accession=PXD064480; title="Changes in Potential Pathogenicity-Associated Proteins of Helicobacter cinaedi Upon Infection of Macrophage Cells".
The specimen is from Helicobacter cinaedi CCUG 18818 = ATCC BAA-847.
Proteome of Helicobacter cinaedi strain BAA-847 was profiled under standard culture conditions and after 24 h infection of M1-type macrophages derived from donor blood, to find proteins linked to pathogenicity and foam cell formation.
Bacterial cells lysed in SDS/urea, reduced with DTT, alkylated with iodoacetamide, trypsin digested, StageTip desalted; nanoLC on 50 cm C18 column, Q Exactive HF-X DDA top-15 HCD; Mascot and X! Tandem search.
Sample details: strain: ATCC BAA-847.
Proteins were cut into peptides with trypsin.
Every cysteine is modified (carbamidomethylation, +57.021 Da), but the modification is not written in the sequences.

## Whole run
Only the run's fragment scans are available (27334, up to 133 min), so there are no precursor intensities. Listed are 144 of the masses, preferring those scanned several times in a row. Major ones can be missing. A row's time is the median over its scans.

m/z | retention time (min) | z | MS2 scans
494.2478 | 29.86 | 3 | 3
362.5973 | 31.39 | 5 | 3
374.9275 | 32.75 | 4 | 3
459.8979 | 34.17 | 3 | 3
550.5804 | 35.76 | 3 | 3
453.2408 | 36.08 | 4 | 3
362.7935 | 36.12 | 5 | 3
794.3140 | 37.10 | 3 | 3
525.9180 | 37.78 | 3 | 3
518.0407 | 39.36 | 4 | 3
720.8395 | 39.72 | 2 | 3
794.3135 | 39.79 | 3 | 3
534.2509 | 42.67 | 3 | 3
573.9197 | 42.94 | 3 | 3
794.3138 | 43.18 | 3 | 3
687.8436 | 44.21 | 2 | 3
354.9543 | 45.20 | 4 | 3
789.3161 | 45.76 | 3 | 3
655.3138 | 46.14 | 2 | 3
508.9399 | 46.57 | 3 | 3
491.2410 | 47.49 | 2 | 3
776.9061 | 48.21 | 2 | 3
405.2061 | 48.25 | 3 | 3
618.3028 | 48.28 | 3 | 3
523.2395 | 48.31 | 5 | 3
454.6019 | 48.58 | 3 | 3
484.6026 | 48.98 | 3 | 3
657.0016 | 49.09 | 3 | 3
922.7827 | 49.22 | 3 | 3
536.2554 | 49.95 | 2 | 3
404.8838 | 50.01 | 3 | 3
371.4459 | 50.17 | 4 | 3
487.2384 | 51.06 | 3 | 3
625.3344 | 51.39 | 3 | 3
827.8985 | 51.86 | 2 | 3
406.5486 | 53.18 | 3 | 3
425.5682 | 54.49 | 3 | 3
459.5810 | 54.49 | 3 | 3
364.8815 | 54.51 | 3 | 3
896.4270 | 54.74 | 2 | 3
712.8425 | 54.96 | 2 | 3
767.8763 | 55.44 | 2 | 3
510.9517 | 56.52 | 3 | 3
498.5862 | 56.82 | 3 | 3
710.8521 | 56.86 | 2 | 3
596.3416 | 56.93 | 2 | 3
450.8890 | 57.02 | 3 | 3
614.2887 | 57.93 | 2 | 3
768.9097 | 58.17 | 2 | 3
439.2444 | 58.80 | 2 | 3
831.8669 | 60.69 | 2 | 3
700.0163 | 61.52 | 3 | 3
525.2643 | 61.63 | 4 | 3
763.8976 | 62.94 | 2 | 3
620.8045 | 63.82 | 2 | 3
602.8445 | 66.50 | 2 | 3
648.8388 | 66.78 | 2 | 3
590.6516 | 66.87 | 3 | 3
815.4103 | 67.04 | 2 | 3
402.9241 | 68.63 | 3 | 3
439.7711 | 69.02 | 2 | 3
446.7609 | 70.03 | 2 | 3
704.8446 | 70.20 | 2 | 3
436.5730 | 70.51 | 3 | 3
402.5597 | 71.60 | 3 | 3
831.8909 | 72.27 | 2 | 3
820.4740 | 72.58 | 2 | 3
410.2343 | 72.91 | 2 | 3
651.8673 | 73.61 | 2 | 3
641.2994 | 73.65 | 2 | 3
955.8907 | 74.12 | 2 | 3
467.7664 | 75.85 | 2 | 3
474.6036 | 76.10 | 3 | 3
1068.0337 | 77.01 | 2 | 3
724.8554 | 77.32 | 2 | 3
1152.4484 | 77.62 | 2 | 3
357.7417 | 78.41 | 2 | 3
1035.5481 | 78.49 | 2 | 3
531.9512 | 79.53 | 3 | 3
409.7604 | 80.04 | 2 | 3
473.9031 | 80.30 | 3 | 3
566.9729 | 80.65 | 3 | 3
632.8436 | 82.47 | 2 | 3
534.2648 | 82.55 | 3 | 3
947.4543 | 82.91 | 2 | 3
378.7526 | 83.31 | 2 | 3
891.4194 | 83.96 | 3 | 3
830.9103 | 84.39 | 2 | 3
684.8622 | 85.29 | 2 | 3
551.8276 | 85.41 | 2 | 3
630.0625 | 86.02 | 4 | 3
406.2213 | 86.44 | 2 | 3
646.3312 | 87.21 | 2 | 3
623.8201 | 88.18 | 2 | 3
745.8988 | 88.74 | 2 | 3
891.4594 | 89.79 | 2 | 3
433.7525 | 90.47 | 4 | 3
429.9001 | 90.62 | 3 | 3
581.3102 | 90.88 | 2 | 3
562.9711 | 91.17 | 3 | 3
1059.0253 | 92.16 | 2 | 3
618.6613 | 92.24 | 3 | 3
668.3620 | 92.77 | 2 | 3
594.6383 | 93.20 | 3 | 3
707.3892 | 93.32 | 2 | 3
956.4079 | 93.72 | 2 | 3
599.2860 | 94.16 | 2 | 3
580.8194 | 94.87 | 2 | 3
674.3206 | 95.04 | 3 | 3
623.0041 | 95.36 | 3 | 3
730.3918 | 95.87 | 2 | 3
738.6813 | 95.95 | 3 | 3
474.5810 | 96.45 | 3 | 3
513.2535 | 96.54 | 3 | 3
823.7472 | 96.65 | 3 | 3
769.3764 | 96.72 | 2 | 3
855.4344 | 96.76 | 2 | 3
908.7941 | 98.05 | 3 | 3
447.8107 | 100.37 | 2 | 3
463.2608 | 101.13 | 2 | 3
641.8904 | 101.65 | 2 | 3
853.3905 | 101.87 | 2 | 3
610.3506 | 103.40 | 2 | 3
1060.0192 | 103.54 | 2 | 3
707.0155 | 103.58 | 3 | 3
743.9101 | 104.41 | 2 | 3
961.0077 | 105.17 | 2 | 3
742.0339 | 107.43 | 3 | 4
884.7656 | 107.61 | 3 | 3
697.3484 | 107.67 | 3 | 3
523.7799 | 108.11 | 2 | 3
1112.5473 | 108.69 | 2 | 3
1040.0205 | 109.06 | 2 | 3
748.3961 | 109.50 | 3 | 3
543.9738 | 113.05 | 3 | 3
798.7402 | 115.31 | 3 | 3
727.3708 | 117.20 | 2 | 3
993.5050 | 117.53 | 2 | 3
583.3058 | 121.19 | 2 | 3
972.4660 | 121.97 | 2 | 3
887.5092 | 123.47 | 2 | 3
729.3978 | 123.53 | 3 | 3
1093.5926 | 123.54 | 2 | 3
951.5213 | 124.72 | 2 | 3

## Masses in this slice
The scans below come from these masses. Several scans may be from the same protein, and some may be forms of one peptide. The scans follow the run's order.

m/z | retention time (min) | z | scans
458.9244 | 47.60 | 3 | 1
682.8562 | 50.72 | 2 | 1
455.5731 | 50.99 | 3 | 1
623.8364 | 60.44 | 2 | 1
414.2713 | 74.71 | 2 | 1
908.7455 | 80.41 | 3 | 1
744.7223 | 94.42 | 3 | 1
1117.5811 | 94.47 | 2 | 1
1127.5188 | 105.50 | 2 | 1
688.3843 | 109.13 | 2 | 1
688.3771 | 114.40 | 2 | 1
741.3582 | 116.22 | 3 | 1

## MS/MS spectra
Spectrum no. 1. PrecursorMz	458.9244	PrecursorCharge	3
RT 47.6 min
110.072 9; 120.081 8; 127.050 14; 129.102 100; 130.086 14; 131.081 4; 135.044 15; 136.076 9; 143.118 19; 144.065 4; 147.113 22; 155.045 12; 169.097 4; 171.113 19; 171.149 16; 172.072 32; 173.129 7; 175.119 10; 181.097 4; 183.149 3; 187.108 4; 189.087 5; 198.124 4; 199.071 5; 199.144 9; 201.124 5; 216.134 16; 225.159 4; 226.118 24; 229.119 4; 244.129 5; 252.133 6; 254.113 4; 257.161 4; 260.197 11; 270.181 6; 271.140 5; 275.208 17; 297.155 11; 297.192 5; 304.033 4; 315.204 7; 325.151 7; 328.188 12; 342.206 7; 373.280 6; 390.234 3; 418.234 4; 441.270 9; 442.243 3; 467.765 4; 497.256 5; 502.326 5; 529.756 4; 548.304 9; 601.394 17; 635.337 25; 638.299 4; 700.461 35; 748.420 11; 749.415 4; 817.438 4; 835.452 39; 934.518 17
Leading candidate: GNVAVVSLSSADKK
Confidence in the match: firm
Competing matches: none
Protein: Uncharacterized protein (HCBAA847_1439, A0AAI8QHD8)
Peaks accounted for:
110.072 9 "?"; 120.081 8 "?"; 127.050 14 "?"; 129.102 100 "y1-H2O"; 130.086 14 "y1-NH3"; 131.081 4 "?"; 135.044 15 "?"; 136.076 9 "?"; 143.118 19 "?"; 144.065 4 "?"; 147.113 22 "y1"; 155.045 12 "b2-NH3"; 169.097 4 "?"; 171.113 19 "?"; 171.149 16 "?"; 172.072 32 "b2"; 173.129 7 "?"; 175.119 10 "?"; 181.097 4 "?"; 183.149 3 "?"; 187.108 4 "y3-NH3^2"; 189.087 5 "?"; 198.124 4 "?"; 199.071 5 "?"; 199.144 9 "?"; 201.124 5 "?"; 216.134 16 "?"; 225.159 4 "?"; 226.118 24 "?"; 229.119 4 "?"; 244.129 5 "?"; 252.133 6 "?"; 254.113 4 "b3-NH3"; 257.161 4 "?"; 260.197 11 "?"; 270.181 6 "int. VAV"; 271.140 5 "b3"; 275.208 17 "y2"; 297.155 11 "?"; 297.192 5 "?"; 304.033 4 "?"; 315.204 7 "?"; 325.151 7 "b4-NH3"; 328.188 12 "?"; 342.206 7 "?"; 373.280 6 "?"; 390.234 3 "y3"; 418.234 4 "y8^2"; 441.270 9 "?"; 442.243 3 "?"; 467.765 4 "y9^2"; 497.256 5 "?"; 502.326 5 "?"; 529.756 4 "?"; 548.304 9 "y5"; 601.394 17 "?"; 635.337 25 "y6"; 638.299 4 "?"; 700.461 35 "?"; 748.420 11 "y7"; 749.415 4 "?"; 817.438 4 "y8-H2O"; 835.452 39 "y8"; 934.518 17 "y9"
Likely co-fragmented peptide: SKVVELLK [z=2] - 216.134 = b2; 260.197 = y2; 315.204 = b3; 373.280 = y3; 502.326 = y4; 601.394 = y5; 700.461 = y6

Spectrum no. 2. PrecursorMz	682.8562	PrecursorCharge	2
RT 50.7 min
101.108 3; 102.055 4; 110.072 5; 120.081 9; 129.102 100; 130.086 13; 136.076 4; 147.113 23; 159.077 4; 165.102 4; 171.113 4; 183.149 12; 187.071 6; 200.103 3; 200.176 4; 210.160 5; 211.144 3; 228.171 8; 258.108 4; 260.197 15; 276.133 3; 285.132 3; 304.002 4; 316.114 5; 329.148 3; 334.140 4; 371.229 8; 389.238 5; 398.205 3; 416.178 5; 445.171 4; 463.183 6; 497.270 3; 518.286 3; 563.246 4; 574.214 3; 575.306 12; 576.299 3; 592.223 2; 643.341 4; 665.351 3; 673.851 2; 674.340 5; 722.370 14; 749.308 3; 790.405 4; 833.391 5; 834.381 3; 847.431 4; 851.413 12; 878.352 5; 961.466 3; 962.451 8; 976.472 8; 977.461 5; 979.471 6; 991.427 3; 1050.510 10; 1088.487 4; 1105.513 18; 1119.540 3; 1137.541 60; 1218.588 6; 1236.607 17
Leading candidate: KVSAQEFGEEIK
Confidence in the match: firm
Competing matches: none
Protein: Uncharacterized protein (HCBAA847_1439, A0AAI8QHD8)
Peaks accounted for:
101.108 3 "a1"; 102.055 4 "imm(E)"; 110.072 5 "?"; 120.081 9 "imm(F)"; 129.102 100 "y1-H2O"; 130.086 13 "y1-NH3"; 136.076 4 "?"; 147.113 23 "y1"; 159.077 4 "int. SA"; 165.102 4 "?"; 171.113 4 "?"; 183.149 12 "?"; 187.071 6 "int. GE"; 200.103 3 "int. AQ"; 200.176 4 "a2"; 210.160 5 "b2-H2O"; 211.144 3 "b2-NH3"; 228.171 8 "b2"; 258.108 4 "int. QE"; 260.197 15 "y2"; 276.133 3 "?"; 285.132 3 "?"; 304.002 4 "?"; 316.114 5 "int. GEE"; 329.148 3 "int. AQE"; 334.140 4 "int. EFG"; 371.229 8 "y3-H2O"; 389.238 5 "y3"; 398.205 3 "?"; 416.178 5 "int. SAQE"; 445.171 4 "?"; 463.183 6 "int. EFGE"; 497.270 3 "b5-NH3"; 518.286 3 "y4"; 563.246 4 "?"; 574.214 3 "?"; 575.306 12 "y5"; 576.299 3 "?"; 592.223 2 "?"; 643.341 4 "b6"; 665.351 3 "?"; 673.851 2 "precursor-H2O^2"; 674.340 5 "precursor-NH3^2"; 722.370 14 "y6"; 749.308 3 "?"; 790.405 4 "b7"; 833.391 5 "?"; 834.381 3 "y7-NH3"; 847.431 4 "b8"; 851.413 12 "y7"; 878.352 5 "?"; 961.466 3 "y8-H2O"; 962.451 8 "y8-NH3"; 976.472 8 "b9"; 977.461 5 "?"; 979.471 6 "y8"; 991.427 3 "?"; 1050.510 10 "y9"; 1088.487 4 "b10-NH3"; 1105.513 18 "b10"; 1119.540 3 "y10-H2O"; 1137.541 60 "y10"; 1218.588 6 "b11"; 1236.607 17 "y11"

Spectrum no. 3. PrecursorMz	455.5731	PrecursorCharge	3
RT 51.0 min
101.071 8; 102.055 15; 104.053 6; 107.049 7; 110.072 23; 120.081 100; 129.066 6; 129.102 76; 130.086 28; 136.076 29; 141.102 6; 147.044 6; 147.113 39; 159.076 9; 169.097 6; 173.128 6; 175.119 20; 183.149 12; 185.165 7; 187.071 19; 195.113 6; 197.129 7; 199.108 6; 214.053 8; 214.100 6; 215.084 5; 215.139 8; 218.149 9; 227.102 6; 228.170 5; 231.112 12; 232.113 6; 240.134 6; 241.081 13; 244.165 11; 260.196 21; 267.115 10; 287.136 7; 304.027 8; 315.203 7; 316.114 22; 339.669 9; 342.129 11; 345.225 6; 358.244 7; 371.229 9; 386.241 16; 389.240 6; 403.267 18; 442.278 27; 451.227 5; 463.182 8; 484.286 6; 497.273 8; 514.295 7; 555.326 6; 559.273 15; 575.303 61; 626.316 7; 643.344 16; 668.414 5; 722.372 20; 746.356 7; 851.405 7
The same neutral mass as scan 2, in a different charge state and at about the same time. The peaks in common include that scan's b2, b6, y1, y2, y3, y5, y6 and y7.
Leading candidate: KVSAQEFGEEIK
Confidence in the match: firm
Competing matches: none
Protein: Uncharacterized protein (HCBAA847_1439, A0AAI8QHD8)
Peaks accounted for:
101.071 8 "imm(Q)"; 102.055 15 "imm(E)"; 104.053 6 "?"; 107.049 7 "?"; 110.072 23 "?"; 120.081 100 "imm(F)"; 129.066 6 "?"; 129.102 76 "y1-H2O"; 130.086 28 "y1-NH3"; 136.076 29 "?"; 141.102 6 "?"; 147.044 6 "?"; 147.113 39 "y1"; 159.076 9 "?"; 169.097 6 "?"; 173.128 6 "?"; 175.119 20 "?"; 183.149 12 "?"; 185.165 7 "?"; 187.071 19 "?"; 195.113 6 "?"; 197.129 7 "?"; 199.108 6 "?"; 214.053 8 "?"; 214.100 6 "?"; 215.084 5 "?"; 215.139 8 "?"; 218.149 9 "?"; 227.102 6 "?"; 228.170 5 "b2"; 231.112 12 "?"; 232.113 6 "?"; 240.134 6 "?"; 241.081 13 "?"; 244.165 11 "?"; 260.196 21 "y2"; 267.115 10 "?"; 287.136 7 "int. SAQ"; 304.027 8 "?"; 315.203 7 "b3"; 316.114 22 "int. GEE"; 339.669 9 "?"; 342.129 11 "?"; 345.225 6 "?"; 358.244 7 "a4"; 371.229 9 "y3-H2O"; 386.241 16 "b4"; 389.240 6 "y3"; 403.267 18 "?"; 442.278 27 "?"; 451.227 5 "?"; 463.182 8 "int. EFGE"; 484.286 6 "?"; 497.273 8 "b5-NH3"; 514.295 7 "b5"; 555.326 6 "?"; 559.273 15 "?"; 575.303 61 "y5"; 626.316 7 "b6-NH3"; 643.344 16 "b6"; 668.414 5 "?"; 722.372 20 "y6"; 746.356 7 "?"; 851.405 7 "y7"

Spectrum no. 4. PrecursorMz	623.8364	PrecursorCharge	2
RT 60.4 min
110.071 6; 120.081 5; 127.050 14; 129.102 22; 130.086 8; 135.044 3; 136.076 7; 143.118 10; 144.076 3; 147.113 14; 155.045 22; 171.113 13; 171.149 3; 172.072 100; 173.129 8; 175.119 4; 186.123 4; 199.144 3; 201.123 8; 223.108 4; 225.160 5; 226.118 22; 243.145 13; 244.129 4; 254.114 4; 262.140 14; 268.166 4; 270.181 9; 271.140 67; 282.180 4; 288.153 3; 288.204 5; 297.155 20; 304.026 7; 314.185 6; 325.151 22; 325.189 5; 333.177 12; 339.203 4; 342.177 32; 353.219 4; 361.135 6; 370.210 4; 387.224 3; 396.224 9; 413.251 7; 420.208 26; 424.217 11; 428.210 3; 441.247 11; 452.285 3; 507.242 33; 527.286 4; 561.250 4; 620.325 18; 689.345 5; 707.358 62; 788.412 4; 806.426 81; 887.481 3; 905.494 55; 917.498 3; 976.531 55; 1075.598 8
Against scan 1, this peptide measures about 128.09 Da lighter. Shared peaks include scan 1's b2, b3 and y1. Shifted by that mass: that scan's y3 to 262.140 (y2 here), y5 to 420.208 (y4 here), y6 to 507.242 (y5 here), y7 to 620.325 (y6 here), y8 to 707.358 (y7 here).
Leading candidate: GNVAVVSLSSADK
Confidence in the match: firm
Competing matches: none
Protein: Uncharacterized protein (HCBAA847_1439, A0AAI8QHD8)
Peaks accounted for:
110.071 6 "?"; 120.081 5 "?"; 127.050 14 "?"; 129.102 22 "y1-H2O"; 130.086 8 "y1-NH3"; 135.044 3 "?"; 136.076 7 "?"; 143.118 10 "int. VA-CO"; 144.076 3 "a2"; 147.113 14 "y1"; 155.045 22 "b2-NH3"; 171.113 13 "int. VA"; 171.149 3 "int. VV-CO"; 172.072 100 "b2"; 173.129 8 "int. SL-CO"; 175.119 4 "?"; 186.123 4 "?"; 199.144 3 "int. VV"; 201.123 8 "int. SL"; 223.108 4 "?"; 225.160 5 "?"; 226.118 22 "?"; 243.145 13 "a3"; 244.129 4 "y2-H2O"; 254.114 4 "b3-NH3"; 262.140 14 "y2"; 268.166 4 "?"; 270.181 9 "int. VAV"; 271.140 67 "b3"; 282.180 4 "?"; 288.153 3 "int. SLS"; 288.204 5 "?"; 297.155 20 "?"; 304.026 7 "?"; 314.185 6 "a4"; 325.151 22 "b4-NH3"; 325.189 5 "?"; 333.177 12 "y3"; 339.203 4 "?"; 342.177 32 "b4"; 353.219 4 "?"; 361.135 6 "int. SSAD"; 370.210 4 "?"; 387.224 3 "int. VSLS"; 396.224 9 "?"; 413.251 7 "a5"; 420.208 26 "y4"; 424.217 11 "b5-NH3"; 428.210 3 "?"; 441.247 11 "b5"; 452.285 3 "?"; 507.242 33 "y5"; 527.286 4 "?"; 561.250 4 "?"; 620.325 18 "y6"; 689.345 5 "y7-H2O"; 707.358 62 "y7"; 788.412 4 "y8-H2O"; 806.426 81 "y8"; 887.481 3 "y9-H2O"; 905.494 55 "y9"; 917.498 3 "?"; 976.531 55 "y10"; 1075.598 8 "y11"

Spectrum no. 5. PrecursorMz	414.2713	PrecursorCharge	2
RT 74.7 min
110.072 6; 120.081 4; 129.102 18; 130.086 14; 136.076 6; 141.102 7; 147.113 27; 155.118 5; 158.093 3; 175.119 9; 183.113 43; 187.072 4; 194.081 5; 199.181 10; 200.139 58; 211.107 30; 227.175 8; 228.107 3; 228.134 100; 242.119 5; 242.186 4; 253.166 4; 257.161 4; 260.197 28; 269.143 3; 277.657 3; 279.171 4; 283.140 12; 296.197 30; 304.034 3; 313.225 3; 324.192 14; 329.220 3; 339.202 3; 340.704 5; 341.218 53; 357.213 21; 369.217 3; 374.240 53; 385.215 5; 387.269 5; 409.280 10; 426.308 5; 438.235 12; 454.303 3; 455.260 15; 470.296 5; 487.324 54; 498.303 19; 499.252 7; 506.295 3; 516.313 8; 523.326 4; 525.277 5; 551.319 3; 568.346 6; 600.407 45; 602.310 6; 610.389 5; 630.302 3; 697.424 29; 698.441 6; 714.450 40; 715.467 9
Leading candidate: LNIINIK
Confidence in the match: firm
Competing matches: none
Protein: Uncharacterized protein (HCBAA847_1439, A0AAI8QHD8)
Peaks accounted for:
110.072 6 "?"; 120.081 4 "?"; 129.102 18 "y1-H2O"; 130.086 14 "y1-NH3"; 136.076 6 "?"; 141.102 7 "?"; 147.113 27 "y1"; 155.118 5 "?"; 158.093 3 "?"; 175.119 9 "?"; 183.113 43 "?"; 187.072 4 "?"; 194.081 5 "?"; 199.181 10 "int. II-CO"; 200.139 58 "a2"; 211.107 30 "b2-NH3"; 227.175 8 "int. II"; 228.107 3 "?"; 228.134 100 "b2"; 242.119 5 "?"; 242.186 4 "y2-H2O"; 253.166 4 "?"; 257.161 4 "?"; 260.197 28 "y2"; 269.143 3 "?"; 277.657 3 "?"; 279.171 4 "?"; 283.140 12 "?"; 296.197 30 "?"; 304.034 3 "?"; 313.225 3 "a3"; 324.192 14 "b3-NH3"; 329.220 3 "?"; 339.202 3 "?"; 340.704 5 "?"; 341.218 53 "b3"; 357.213 21 "y3-NH3"; 369.217 3 "?"; 374.240 53 "y3"; 385.215 5 "?"; 387.269 5 "?"; 409.280 10 "?"; 426.308 5 "a4"; 438.235 12 "?"; 454.303 3 "b4"; 455.260 15 "int. NIIN"; 470.296 5 "y4-NH3"; 487.324 54 "y4"; 498.303 19 "?"; 499.252 7 "?"; 506.295 3 "?"; 516.313 8 "?"; 523.326 4 "?"; 525.277 5 "?"; 551.319 3 "b5-NH3"; 568.346 6 "b5"; 600.407 45 "y5"; 602.310 6 "?"; 610.389 5 "?"; 630.302 3 "?"; 697.424 29 "y6-NH3"; 698.441 6 "?"; 714.450 40 "y6"; 715.467 9 "?"

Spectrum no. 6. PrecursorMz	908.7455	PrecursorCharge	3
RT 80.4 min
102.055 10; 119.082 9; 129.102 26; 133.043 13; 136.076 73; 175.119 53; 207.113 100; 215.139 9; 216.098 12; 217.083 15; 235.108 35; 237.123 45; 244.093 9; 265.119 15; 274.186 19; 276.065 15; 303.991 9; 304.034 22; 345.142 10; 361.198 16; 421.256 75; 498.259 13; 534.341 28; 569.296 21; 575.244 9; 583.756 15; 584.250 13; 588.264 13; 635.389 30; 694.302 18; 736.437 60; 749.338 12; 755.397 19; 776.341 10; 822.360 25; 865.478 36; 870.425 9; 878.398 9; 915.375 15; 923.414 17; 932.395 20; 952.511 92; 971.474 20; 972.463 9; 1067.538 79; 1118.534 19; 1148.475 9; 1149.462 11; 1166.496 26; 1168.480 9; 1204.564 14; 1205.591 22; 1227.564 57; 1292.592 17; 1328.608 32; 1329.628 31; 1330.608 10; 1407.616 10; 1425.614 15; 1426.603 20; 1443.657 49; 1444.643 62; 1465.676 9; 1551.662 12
Leading candidate: AYSDKEQTNEIDTCDSETTIFVR isolated at M+2
Confidence in the match: firm
Competing matches: none
Protein: Uncharacterized protein (HCBAA847_1439, A0AAI8QHD8)
Peaks accounted for:
102.055 10 "imm(E)"; 119.082 9 "?"; 129.102 26 "?"; 133.043 13 "imm(C(cam))"; 136.076 73 "imm(Y)"; 175.119 53 "y1"; 207.113 100 "a2"; 215.139 9 "int. TI"; 216.098 12 "int. TN"; 217.083 15 "int. DT"; 235.108 35 "b2"; 237.123 45 "?"; 244.093 9 "int. NE"; 265.119 15 "?"; 274.186 19 "y2"; 276.065 15 "int. CD"; 303.991 9 "?"; 304.034 22 "?"; 345.142 10 "int. TNE"; 361.198 16 "?"; 421.256 75 "y3"; 498.259 13 "?"; 534.341 28 "y4"; 569.296 21 "?"; 575.244 9 "b10-NH3^2"; 583.756 15 "b10^2"; 584.250 13 "?"; 588.264 13 "?"; 635.389 30 "y5"; 694.302 18 "b6"; 736.437 60 "y6"; 749.338 12 "?"; 755.397 19 "?"; 776.341 10 "?"; 822.360 25 "b7"; 865.478 36 "y7"; 870.425 9 "?"; 878.398 9 "?"; 915.375 15 "?"; 923.414 17 "b8"; 932.395 20 "?"; 952.511 92 "y8"; 971.474 20 "?"; 972.463 9 "?"; 1067.538 79 "y9"; 1118.534 19 "?"; 1148.475 9 "b10-H2O"; 1149.462 11 "b10-NH3"; 1166.496 26 "b10"; 1168.480 9 "?"; 1204.564 14 "?"; 1205.591 22 "?"; 1227.564 57 "y10"; 1292.592 17 "?"; 1328.608 32 "y11"; 1329.628 31 "?"; 1330.608 10 "?"; 1407.616 10 "?"; 1425.614 15 "?"; 1426.603 20 "y12-NH3"; 1443.657 49 "y12"; 1444.643 62 "?"; 1465.676 9 "?"; 1551.662 12 "?"

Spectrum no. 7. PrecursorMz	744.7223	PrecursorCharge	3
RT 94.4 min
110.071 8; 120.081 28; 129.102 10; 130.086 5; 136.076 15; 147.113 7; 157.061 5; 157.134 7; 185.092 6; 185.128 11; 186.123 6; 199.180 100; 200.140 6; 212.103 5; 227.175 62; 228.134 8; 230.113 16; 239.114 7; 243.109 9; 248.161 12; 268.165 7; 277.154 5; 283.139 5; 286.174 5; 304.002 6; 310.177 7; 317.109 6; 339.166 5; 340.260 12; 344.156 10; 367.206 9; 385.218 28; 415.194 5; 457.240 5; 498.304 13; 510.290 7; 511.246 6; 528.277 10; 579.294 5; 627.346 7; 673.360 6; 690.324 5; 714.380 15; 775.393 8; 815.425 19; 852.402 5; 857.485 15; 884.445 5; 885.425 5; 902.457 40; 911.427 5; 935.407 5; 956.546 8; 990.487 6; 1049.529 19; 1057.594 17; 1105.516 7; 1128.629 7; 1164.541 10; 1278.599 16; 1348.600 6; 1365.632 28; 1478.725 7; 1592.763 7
Leading candidate: LIIATQNLSNDFSTSEIHTK
Confidence in the match: firm
Competing matches: none
Protein: Uncharacterized protein (HCBAA847_1439, A0AAI8QHD8)
Peaks accounted for:
110.071 8 "imm(H)"; 120.081 28 "imm(F)"; 129.102 10 "y1-H2O"; 130.086 5 "y1-NH3"; 136.076 15 "?"; 147.113 7 "y1"; 157.061 5 "?"; 157.134 7 "int. IA-CO"; 185.092 6 "?"; 185.128 11 "int. IA"; 186.123 6 "?"; 199.180 100 "a2"; 200.140 6 "int. NL-CO"; 212.103 5 "int. TQ-H2O"; 227.175 62 "b2"; 228.134 8 "int. NL"; 230.113 16 "int. TQ"; 239.114 7 "int. HT"; 243.109 9 "int. QN"; 248.161 12 "y2"; 268.165 7 "int. IAT-H2O"; 277.154 5 "?"; 283.139 5 "?"; 286.174 5 "int. IAT"; 304.002 6 "?"; 310.177 7 "?"; 317.109 6 "int. SND"; 339.166 5 "?"; 340.260 12 "b3"; 344.156 10 "int. TQN"; 367.206 9 "y3-H2O"; 385.218 28 "y3"; 415.194 5 "int. ATQN"; 457.240 5 "int. TQNL"; 498.304 13 "y4"; 510.290 7 "?"; 511.246 6 "?"; 528.277 10 "?"; 579.294 5 "?"; 627.346 7 "y5"; 673.360 6 "?"; 690.324 5 "?"; 714.380 15 "y6"; 775.393 8 "?"; 815.425 19 "y7"; 852.402 5 "y15-NH3^2"; 857.485 15 "?"; 884.445 5 "y8-H2O"; 885.425 5 "y8-NH3"; 902.457 40 "y8"; 911.427 5 "y16^2"; 935.407 5 "?"; 956.546 8 "?"; 990.487 6 "?"; 1049.529 19 "y9"; 1057.594 17 "?"; 1105.516 7 "?"; 1128.629 7 "?"; 1164.541 10 "y10"; 1278.599 16 "y11"; 1348.600 6 "y12-NH3"; 1365.632 28 "y12"; 1478.725 7 "y13"; 1592.763 7 "y14"

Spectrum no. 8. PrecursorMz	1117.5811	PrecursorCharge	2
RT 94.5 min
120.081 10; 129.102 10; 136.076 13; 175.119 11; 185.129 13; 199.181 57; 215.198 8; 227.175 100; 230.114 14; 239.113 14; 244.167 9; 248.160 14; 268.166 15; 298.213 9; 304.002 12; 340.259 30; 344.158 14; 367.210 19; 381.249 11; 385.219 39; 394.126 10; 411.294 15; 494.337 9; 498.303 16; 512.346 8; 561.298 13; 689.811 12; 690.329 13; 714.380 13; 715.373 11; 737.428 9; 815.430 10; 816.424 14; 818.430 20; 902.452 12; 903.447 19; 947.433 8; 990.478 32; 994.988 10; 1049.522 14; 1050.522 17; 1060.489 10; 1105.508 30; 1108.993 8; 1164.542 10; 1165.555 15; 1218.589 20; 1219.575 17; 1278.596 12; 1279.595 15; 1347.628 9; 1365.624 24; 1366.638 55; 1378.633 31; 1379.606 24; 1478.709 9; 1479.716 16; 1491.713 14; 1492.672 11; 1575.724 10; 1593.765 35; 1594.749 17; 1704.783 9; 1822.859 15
Leading candidate: LIIATQNLSNDFSTSEIHTK isolated at M+2
Confidence in the match: good
Competing matches: LIIATQN(deam)LSNDFSTSEIHTK isolated at M+1 - speculative
A deamidated peptide is hard to tell from a heavier isotope of the unmodified one.
Protein: Uncharacterized protein (HCBAA847_1439, A0AAI8QHD8)
Fragments explained for the leading candidate:
120.081 10 "imm(F)"; 129.102 10 "y1-H2O"; 136.076 13 "?"; 175.119 11 "?"; 185.129 13 "int. IA"; 199.181 57 "a2"; 215.198 8 "?"; 227.175 100 "b2"; 230.114 14 "int. TQ"; 239.113 14 "int. HT"; 244.167 9 "?"; 248.160 14 "y2"; 268.166 15 "?"; 298.213 9 "int. IIA"; 304.002 12 "?"; 340.259 30 "b3"; 344.158 14 "int. TQN"; 367.210 19 "y3-H2O"; 381.249 11 "?"; 385.219 39 "y3"; 394.126 10 "?"; 411.294 15 "b4"; 494.337 9 "b5-H2O"; 498.303 16 "y4"; 512.346 8 "b5"; 561.298 13 "?"; 689.811 12 "?"; 690.329 13 "?"; 714.380 13 "y6"; 715.373 11 "?"; 737.428 9 "b7-NH3"; 815.430 10 "y7"; 816.424 14 "?"; 818.430 20 "?"; 902.452 12 "y8"; 903.447 19 "?"; 947.433 8 "?"; 990.478 32 "?"; 994.988 10 "y18-NH3^2"; 1049.522 14 "y9"; 1050.522 17 "y9 isotope"; 1060.489 10 "?"; 1105.508 30 "?"; 1108.993 8 "?"; 1164.542 10 "y10"; 1165.555 15 "y10 isotope"; 1218.589 20 "?"; 1219.575 17 "?"; 1278.596 12 "y11"; 1279.595 15 "y11 isotope"; 1347.628 9 "y12-H2O"; 1365.624 24 "y12"; 1366.638 55 "y12 isotope"; 1378.633 31 "?"; 1379.606 24 "?"; 1478.709 9 "y13"; 1479.716 16 "y13 isotope"; 1491.713 14 "?"; 1492.672 11 "?"; 1575.724 10 "y14-NH3"; 1593.765 35 "?"; 1594.749 17 "?"; 1704.783 9 "?"; 1822.859 15 "?"

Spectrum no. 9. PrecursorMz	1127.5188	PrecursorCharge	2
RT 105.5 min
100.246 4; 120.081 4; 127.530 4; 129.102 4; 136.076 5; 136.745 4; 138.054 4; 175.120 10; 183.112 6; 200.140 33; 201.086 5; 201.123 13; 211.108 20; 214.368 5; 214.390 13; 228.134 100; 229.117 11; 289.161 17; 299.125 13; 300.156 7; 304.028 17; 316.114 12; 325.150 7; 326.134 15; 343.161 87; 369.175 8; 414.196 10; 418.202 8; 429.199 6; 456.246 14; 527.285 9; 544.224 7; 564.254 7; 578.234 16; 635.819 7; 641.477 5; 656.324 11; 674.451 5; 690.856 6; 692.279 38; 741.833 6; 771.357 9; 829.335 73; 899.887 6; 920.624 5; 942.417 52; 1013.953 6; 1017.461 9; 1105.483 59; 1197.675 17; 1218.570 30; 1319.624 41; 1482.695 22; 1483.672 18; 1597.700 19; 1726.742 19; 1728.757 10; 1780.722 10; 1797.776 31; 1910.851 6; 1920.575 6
Leading candidate: NLDIAEDYTLYLHNCENR isolated at M+1
Confidence in the match: firm
Competing matches: none
Protein: Uncharacterized protein (HCBAA847_1439, A0AAI8QHD8)
Peaks accounted for:
100.246 4 "?"; 120.081 4 "?"; 127.530 4 "?"; 129.102 4 "?"; 136.076 5 "imm(Y)"; 136.745 4 "?"; 138.054 4 "?"; 175.120 10 "y1"; 183.112 6 "?"; 200.140 33 "a2"; 201.086 5 "int. AE"; 201.123 13 "int. LD-CO"; 211.108 20 "b2-NH3"; 214.368 5 "?"; 214.390 13 "?"; 228.134 100 "b2"; 229.117 11 "int. LD"; 289.161 17 "y2"; 299.125 13 "?"; 300.156 7 "int. DIA"; 304.028 17 "?"; 316.114 12 "int. AED"; 325.150 7 "b3-H2O"; 326.134 15 "b3-NH3"; 343.161 87 "b3"; 369.175 8 "?"; 414.196 10 "?"; 418.202 8 "y3"; 429.199 6 "int. DIAE"; 456.246 14 "b4"; 527.285 9 "b5"; 544.224 7 "?"; 564.254 7 "?"; 578.234 16 "y4"; 635.819 7 "?"; 641.477 5 "?"; 656.324 11 "b6"; 674.451 5 "?"; 690.856 6 "?"; 692.279 38 "y5"; 741.833 6 "y11^2"; 771.357 9 "b7"; 829.335 73 "y6"; 899.887 6 "?"; 920.624 5 "?"; 942.417 52 "y7"; 1013.953 6 "?"; 1017.461 9 "b9-H2O"; 1105.483 59 "y8"; 1197.675 17 "?"; 1218.570 30 "y9"; 1319.624 41 "y10"; 1482.695 22 "y11"; 1483.672 18 "?"; 1597.700 19 "y12"; 1726.742 19 "y13"; 1728.757 10 "?"; 1780.722 10 "?"; 1797.776 31 "y14"; 1910.851 6 "y15"; 1920.575 6 "?"

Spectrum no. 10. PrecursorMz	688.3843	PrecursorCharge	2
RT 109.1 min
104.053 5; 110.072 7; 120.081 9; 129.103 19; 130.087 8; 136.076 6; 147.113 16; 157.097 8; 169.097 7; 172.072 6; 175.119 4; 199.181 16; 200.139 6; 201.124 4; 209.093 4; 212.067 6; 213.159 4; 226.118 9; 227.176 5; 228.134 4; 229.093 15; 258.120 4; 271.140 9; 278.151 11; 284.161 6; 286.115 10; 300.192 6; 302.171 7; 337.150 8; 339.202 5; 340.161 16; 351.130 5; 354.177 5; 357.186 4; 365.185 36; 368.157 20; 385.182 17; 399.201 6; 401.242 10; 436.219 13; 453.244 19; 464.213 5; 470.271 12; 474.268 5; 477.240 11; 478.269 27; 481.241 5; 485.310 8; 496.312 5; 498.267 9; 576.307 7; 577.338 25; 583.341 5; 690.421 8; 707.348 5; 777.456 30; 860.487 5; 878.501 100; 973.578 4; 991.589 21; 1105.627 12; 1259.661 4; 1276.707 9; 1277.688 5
Leading candidate: VGNNITSIVLSMK
Confidence in the match: firm
Competing matches: none
Protein: Uncharacterized protein (HCBAA847_1439, A0AAI8QHD8)
Peaks accounted for:
104.053 5 "imm(M)"; 110.072 7 "?"; 120.081 9 "?"; 129.103 19 "a2"; 130.087 8 "y1-NH3"; 136.076 6 "?"; 147.113 16 "y1"; 157.097 8 "b2"; 169.097 7 "?"; 172.072 6 "int. GN"; 175.119 4 "?"; 199.181 16 "?"; 200.139 6 "int. NI-CO"; 201.124 4 "int. SI"; 209.093 4 "?"; 212.067 6 "?"; 213.159 4 "int. IV"; 226.118 9 "?"; 227.176 5 "?"; 228.134 4 "int. NI"; 229.093 15 "int. NN"; 258.120 4 "?"; 271.140 9 "b3"; 278.151 11 "y2"; 284.161 6 "int. ITS-H2O"; 286.115 10 "int. GNN"; 300.192 6 "int. SIV"; 302.171 7 "int. ITS"; 337.150 8 "?"; 339.202 5 "?"; 340.161 16 "?"; 351.130 5 "?"; 354.177 5 "?"; 357.186 4 "a4"; 365.185 36 "y3"; 368.157 20 "b4-NH3"; 385.182 17 "b4"; 399.201 6 "int. GNNI"; 401.242 10 "int. TSIV"; 436.219 13 "?"; 453.244 19 "?"; 464.213 5 "?"; 470.271 12 "a5"; 474.268 5 "?"; 477.240 11 "?"; 478.269 27 "y4"; 481.241 5 "b5-NH3"; 485.310 8 "?"; 496.312 5 "?"; 498.267 9 "b5"; 576.307 7 "?"; 577.338 25 "y5"; 583.341 5 "?"; 690.421 8 "y6"; 707.348 5 "?"; 777.456 30 "y7"; 860.487 5 "y8-H2O"; 878.501 100 "y8"; 973.578 4 "y9-H2O"; 991.589 21 "y9"; 1105.627 12 "y10"; 1259.661 4 "y12-NH3"; 1276.707 9 "?"; 1277.688 5 "?"

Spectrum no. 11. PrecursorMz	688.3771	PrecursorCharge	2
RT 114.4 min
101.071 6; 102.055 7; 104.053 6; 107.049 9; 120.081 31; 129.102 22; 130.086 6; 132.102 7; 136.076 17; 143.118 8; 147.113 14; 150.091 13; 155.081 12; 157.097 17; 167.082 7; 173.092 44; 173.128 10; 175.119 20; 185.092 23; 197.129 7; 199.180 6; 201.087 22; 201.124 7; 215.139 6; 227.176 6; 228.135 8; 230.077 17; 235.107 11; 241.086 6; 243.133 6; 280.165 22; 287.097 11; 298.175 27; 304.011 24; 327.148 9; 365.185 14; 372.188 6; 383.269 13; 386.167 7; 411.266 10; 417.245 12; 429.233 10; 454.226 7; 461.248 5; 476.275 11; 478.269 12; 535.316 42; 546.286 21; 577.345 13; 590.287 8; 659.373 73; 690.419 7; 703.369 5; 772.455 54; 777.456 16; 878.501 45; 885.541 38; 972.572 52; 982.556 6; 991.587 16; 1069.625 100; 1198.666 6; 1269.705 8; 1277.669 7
The same precursor as scan 10, but 5 min later. The peaks in common include that scan's b2, y1, y3, y4, y6, y7, y8 and y9.
Leading candidate: VGNNITSIVLSMK
Confidence in the match: good
Competing matches: none
Protein: Uncharacterized protein (HCBAA847_1439, A0AAI8QHD8)
Peaks accounted for:
101.071 6 "?"; 102.055 7 "?"; 104.053 6 "imm(M)"; 107.049 9 "?"; 120.081 31 "?"; 129.102 22 "a2"; 130.086 6 "y1-NH3"; 132.102 7 "?"; 136.076 17 "?"; 143.118 8 "?"; 147.113 14 "y1"; 150.091 13 "?"; 155.081 12 "?"; 157.097 17 "b2"; 167.082 7 "?"; 173.092 44 "?"; 173.128 10 "?"; 175.119 20 "?"; 185.092 23 "?"; 197.129 7 "?"; 199.180 6 "?"; 201.087 22 "?"; 201.124 7 "?"; 215.139 6 "?"; 227.176 6 "?"; 228.135 8 "?"; 230.077 17 "?"; 235.107 11 "?"; 241.086 6 "?"; 243.133 6 "?"; 280.165 22 "?"; 287.097 11 "?"; 298.175 27 "?"; 304.011 24 "?"; 327.148 9 "?"; 365.185 14 "y3"; 372.188 6 "?"; 383.269 13 "?"; 386.167 7 "?"; 411.266 10 "?"; 417.245 12 "?"; 429.233 10 "?"; 454.226 7 "?"; 461.248 5 "y4-NH3"; 476.275 11 "?"; 478.269 12 "y4"; 535.316 42 "?"; 546.286 21 "?"; 577.345 13 "?"; 590.287 8 "?"; 659.373 73 "?"; 690.419 7 "y6"; 703.369 5 "?"; 772.455 54 "?"; 777.456 16 "y7"; 878.501 45 "y8"; 885.541 38 "?"; 972.572 52 "?"; 982.556 6 "?"; 991.587 16 "y9"; 1069.625 100 "?"; 1198.666 6 "?"; 1269.705 8 "?"; 1277.669 7 "?"

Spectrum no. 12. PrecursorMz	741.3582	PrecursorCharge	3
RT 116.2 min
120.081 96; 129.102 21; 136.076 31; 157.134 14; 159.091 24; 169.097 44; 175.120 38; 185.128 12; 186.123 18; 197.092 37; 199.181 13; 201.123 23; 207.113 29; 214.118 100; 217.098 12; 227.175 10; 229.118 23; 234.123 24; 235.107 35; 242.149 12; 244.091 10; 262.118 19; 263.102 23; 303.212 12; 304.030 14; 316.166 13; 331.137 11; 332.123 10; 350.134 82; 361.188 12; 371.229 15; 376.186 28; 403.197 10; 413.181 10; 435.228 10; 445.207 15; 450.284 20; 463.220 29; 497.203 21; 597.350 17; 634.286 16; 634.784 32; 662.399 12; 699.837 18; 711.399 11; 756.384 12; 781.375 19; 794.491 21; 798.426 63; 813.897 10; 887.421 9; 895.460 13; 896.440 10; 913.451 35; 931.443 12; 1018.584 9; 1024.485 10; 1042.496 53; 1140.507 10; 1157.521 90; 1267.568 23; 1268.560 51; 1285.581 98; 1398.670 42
Leading candidate: VNFSFDLIQDEDSNFFKR isolated at M+1
Confidence in the match: firm
Competing matches: none
Protein: Uncharacterized protein (HCBAA847_1439, A0AAI8QHD8)
Peaks accounted for:
120.081 96 "imm(F)"; 129.102 21 "?"; 136.076 31 "?"; 157.134 14 "?"; 159.091 24 "?"; 169.097 44 "?"; 175.120 38 "y1"; 185.128 12 "?"; 186.123 18 "a2"; 197.092 37 "b2-NH3"; 199.181 13 "int. LI-CO"; 201.123 23 "int. DL-CO"; 207.113 29 "int. FS-CO"; 214.118 100 "b2"; 217.098 12 "int. FS-H2O"; 227.175 10 "int. LI"; 229.118 23 "int. DL"; 234.123 24 "int. NF-CO"; 235.107 35 "int. FS"; 242.149 12 "int. IQ"; 244.091 10 "int. QD"; 262.118 19 "int. NF"; 263.102 23 "int. FD"; 303.212 12 "y2"; 304.030 14 "?"; 316.166 13 "?"; 331.137 11 "?"; 332.123 10 "int. SFD-H2O"; 350.134 82 "int. SFD"; 361.188 12 "b3"; 371.229 15 "?"; 376.186 28 "int. FDL"; 403.197 10 "?"; 413.181 10 "?"; 435.228 10 "?"; 445.207 15 "?"; 450.284 20 "y3"; 463.220 29 "int. SFDL"; 497.203 21 "int. FSFD"; 597.350 17 "y4"; 634.286 16 "y10-H2O^2"; 634.784 32 "y10-NH3^2"; 662.399 12 "?"; 699.837 18 "y11^2"; 711.399 11 "y5"; 756.384 12 "y12^2"; 781.375 19 "?"; 794.491 21 "?"; 798.426 63 "y6"; 813.897 10 "y13^2"; 887.421 9 "y14^2"; 895.460 13 "?"; 896.440 10 "?"; 913.451 35 "y7"; 931.443 12 "?"; 1018.584 9 "?"; 1024.485 10 "y8-H2O"; 1042.496 53 "y8"; 1140.507 10 "y9-NH3"; 1157.521 90 "y9"; 1267.568 23 "y10-H2O"; 1268.560 51 "y10-NH3"; 1285.581 98 "y10"; 1398.670 42 "y11"

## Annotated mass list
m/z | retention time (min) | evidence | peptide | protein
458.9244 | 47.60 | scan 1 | GNVAVVSLSSADKK | Uncharacterized protein (A0AAI8QHD8)
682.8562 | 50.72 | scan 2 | KVSAQEFGEEIK | Uncharacterized protein (A0AAI8QHD8)
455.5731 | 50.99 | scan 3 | KVSAQEFGEEIK | Uncharacterized protein (A0AAI8QHD8)
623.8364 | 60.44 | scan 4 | GNVAVVSLSSADK | Uncharacterized protein (A0AAI8QHD8)
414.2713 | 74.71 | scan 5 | LNIINIK | Uncharacterized protein (A0AAI8QHD8)
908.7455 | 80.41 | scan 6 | AYSDKEQTNEIDTCDSETTIFVR isolated at M+2 | Uncharacterized protein (A0AAI8QHD8)
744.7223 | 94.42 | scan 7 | LIIATQNLSNDFSTSEIHTK | Uncharacterized protein (A0AAI8QHD8)
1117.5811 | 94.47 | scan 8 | LIIATQNLSNDFSTSEIHTK isolated at M+2 | Uncharacterized protein (A0AAI8QHD8)
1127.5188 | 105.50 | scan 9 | NLDIAEDYTLYLHNCENR isolated at M+1 | Uncharacterized protein (A0AAI8QHD8)
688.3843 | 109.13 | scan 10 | VGNNITSIVLSMK | Uncharacterized protein (A0AAI8QHD8)
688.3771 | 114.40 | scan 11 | VGNNITSIVLSMK | Uncharacterized protein (A0AAI8QHD8)
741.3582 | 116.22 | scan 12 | VNFSFDLIQDEDSNFFKR isolated at M+1 | Uncharacterized protein (A0AAI8QHD8)

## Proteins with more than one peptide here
- Scans 1, 2, 3, 4, 5, 6, 7, 8, 9, 10, 11 and 12: 9 peptides of Uncharacterized protein (HCBAA847_1439, A0AAI8QHD8). These scans cover residues 635-652, 670-687, 691-724, 733-744, 767-796 and 884-896 of its 921 residues.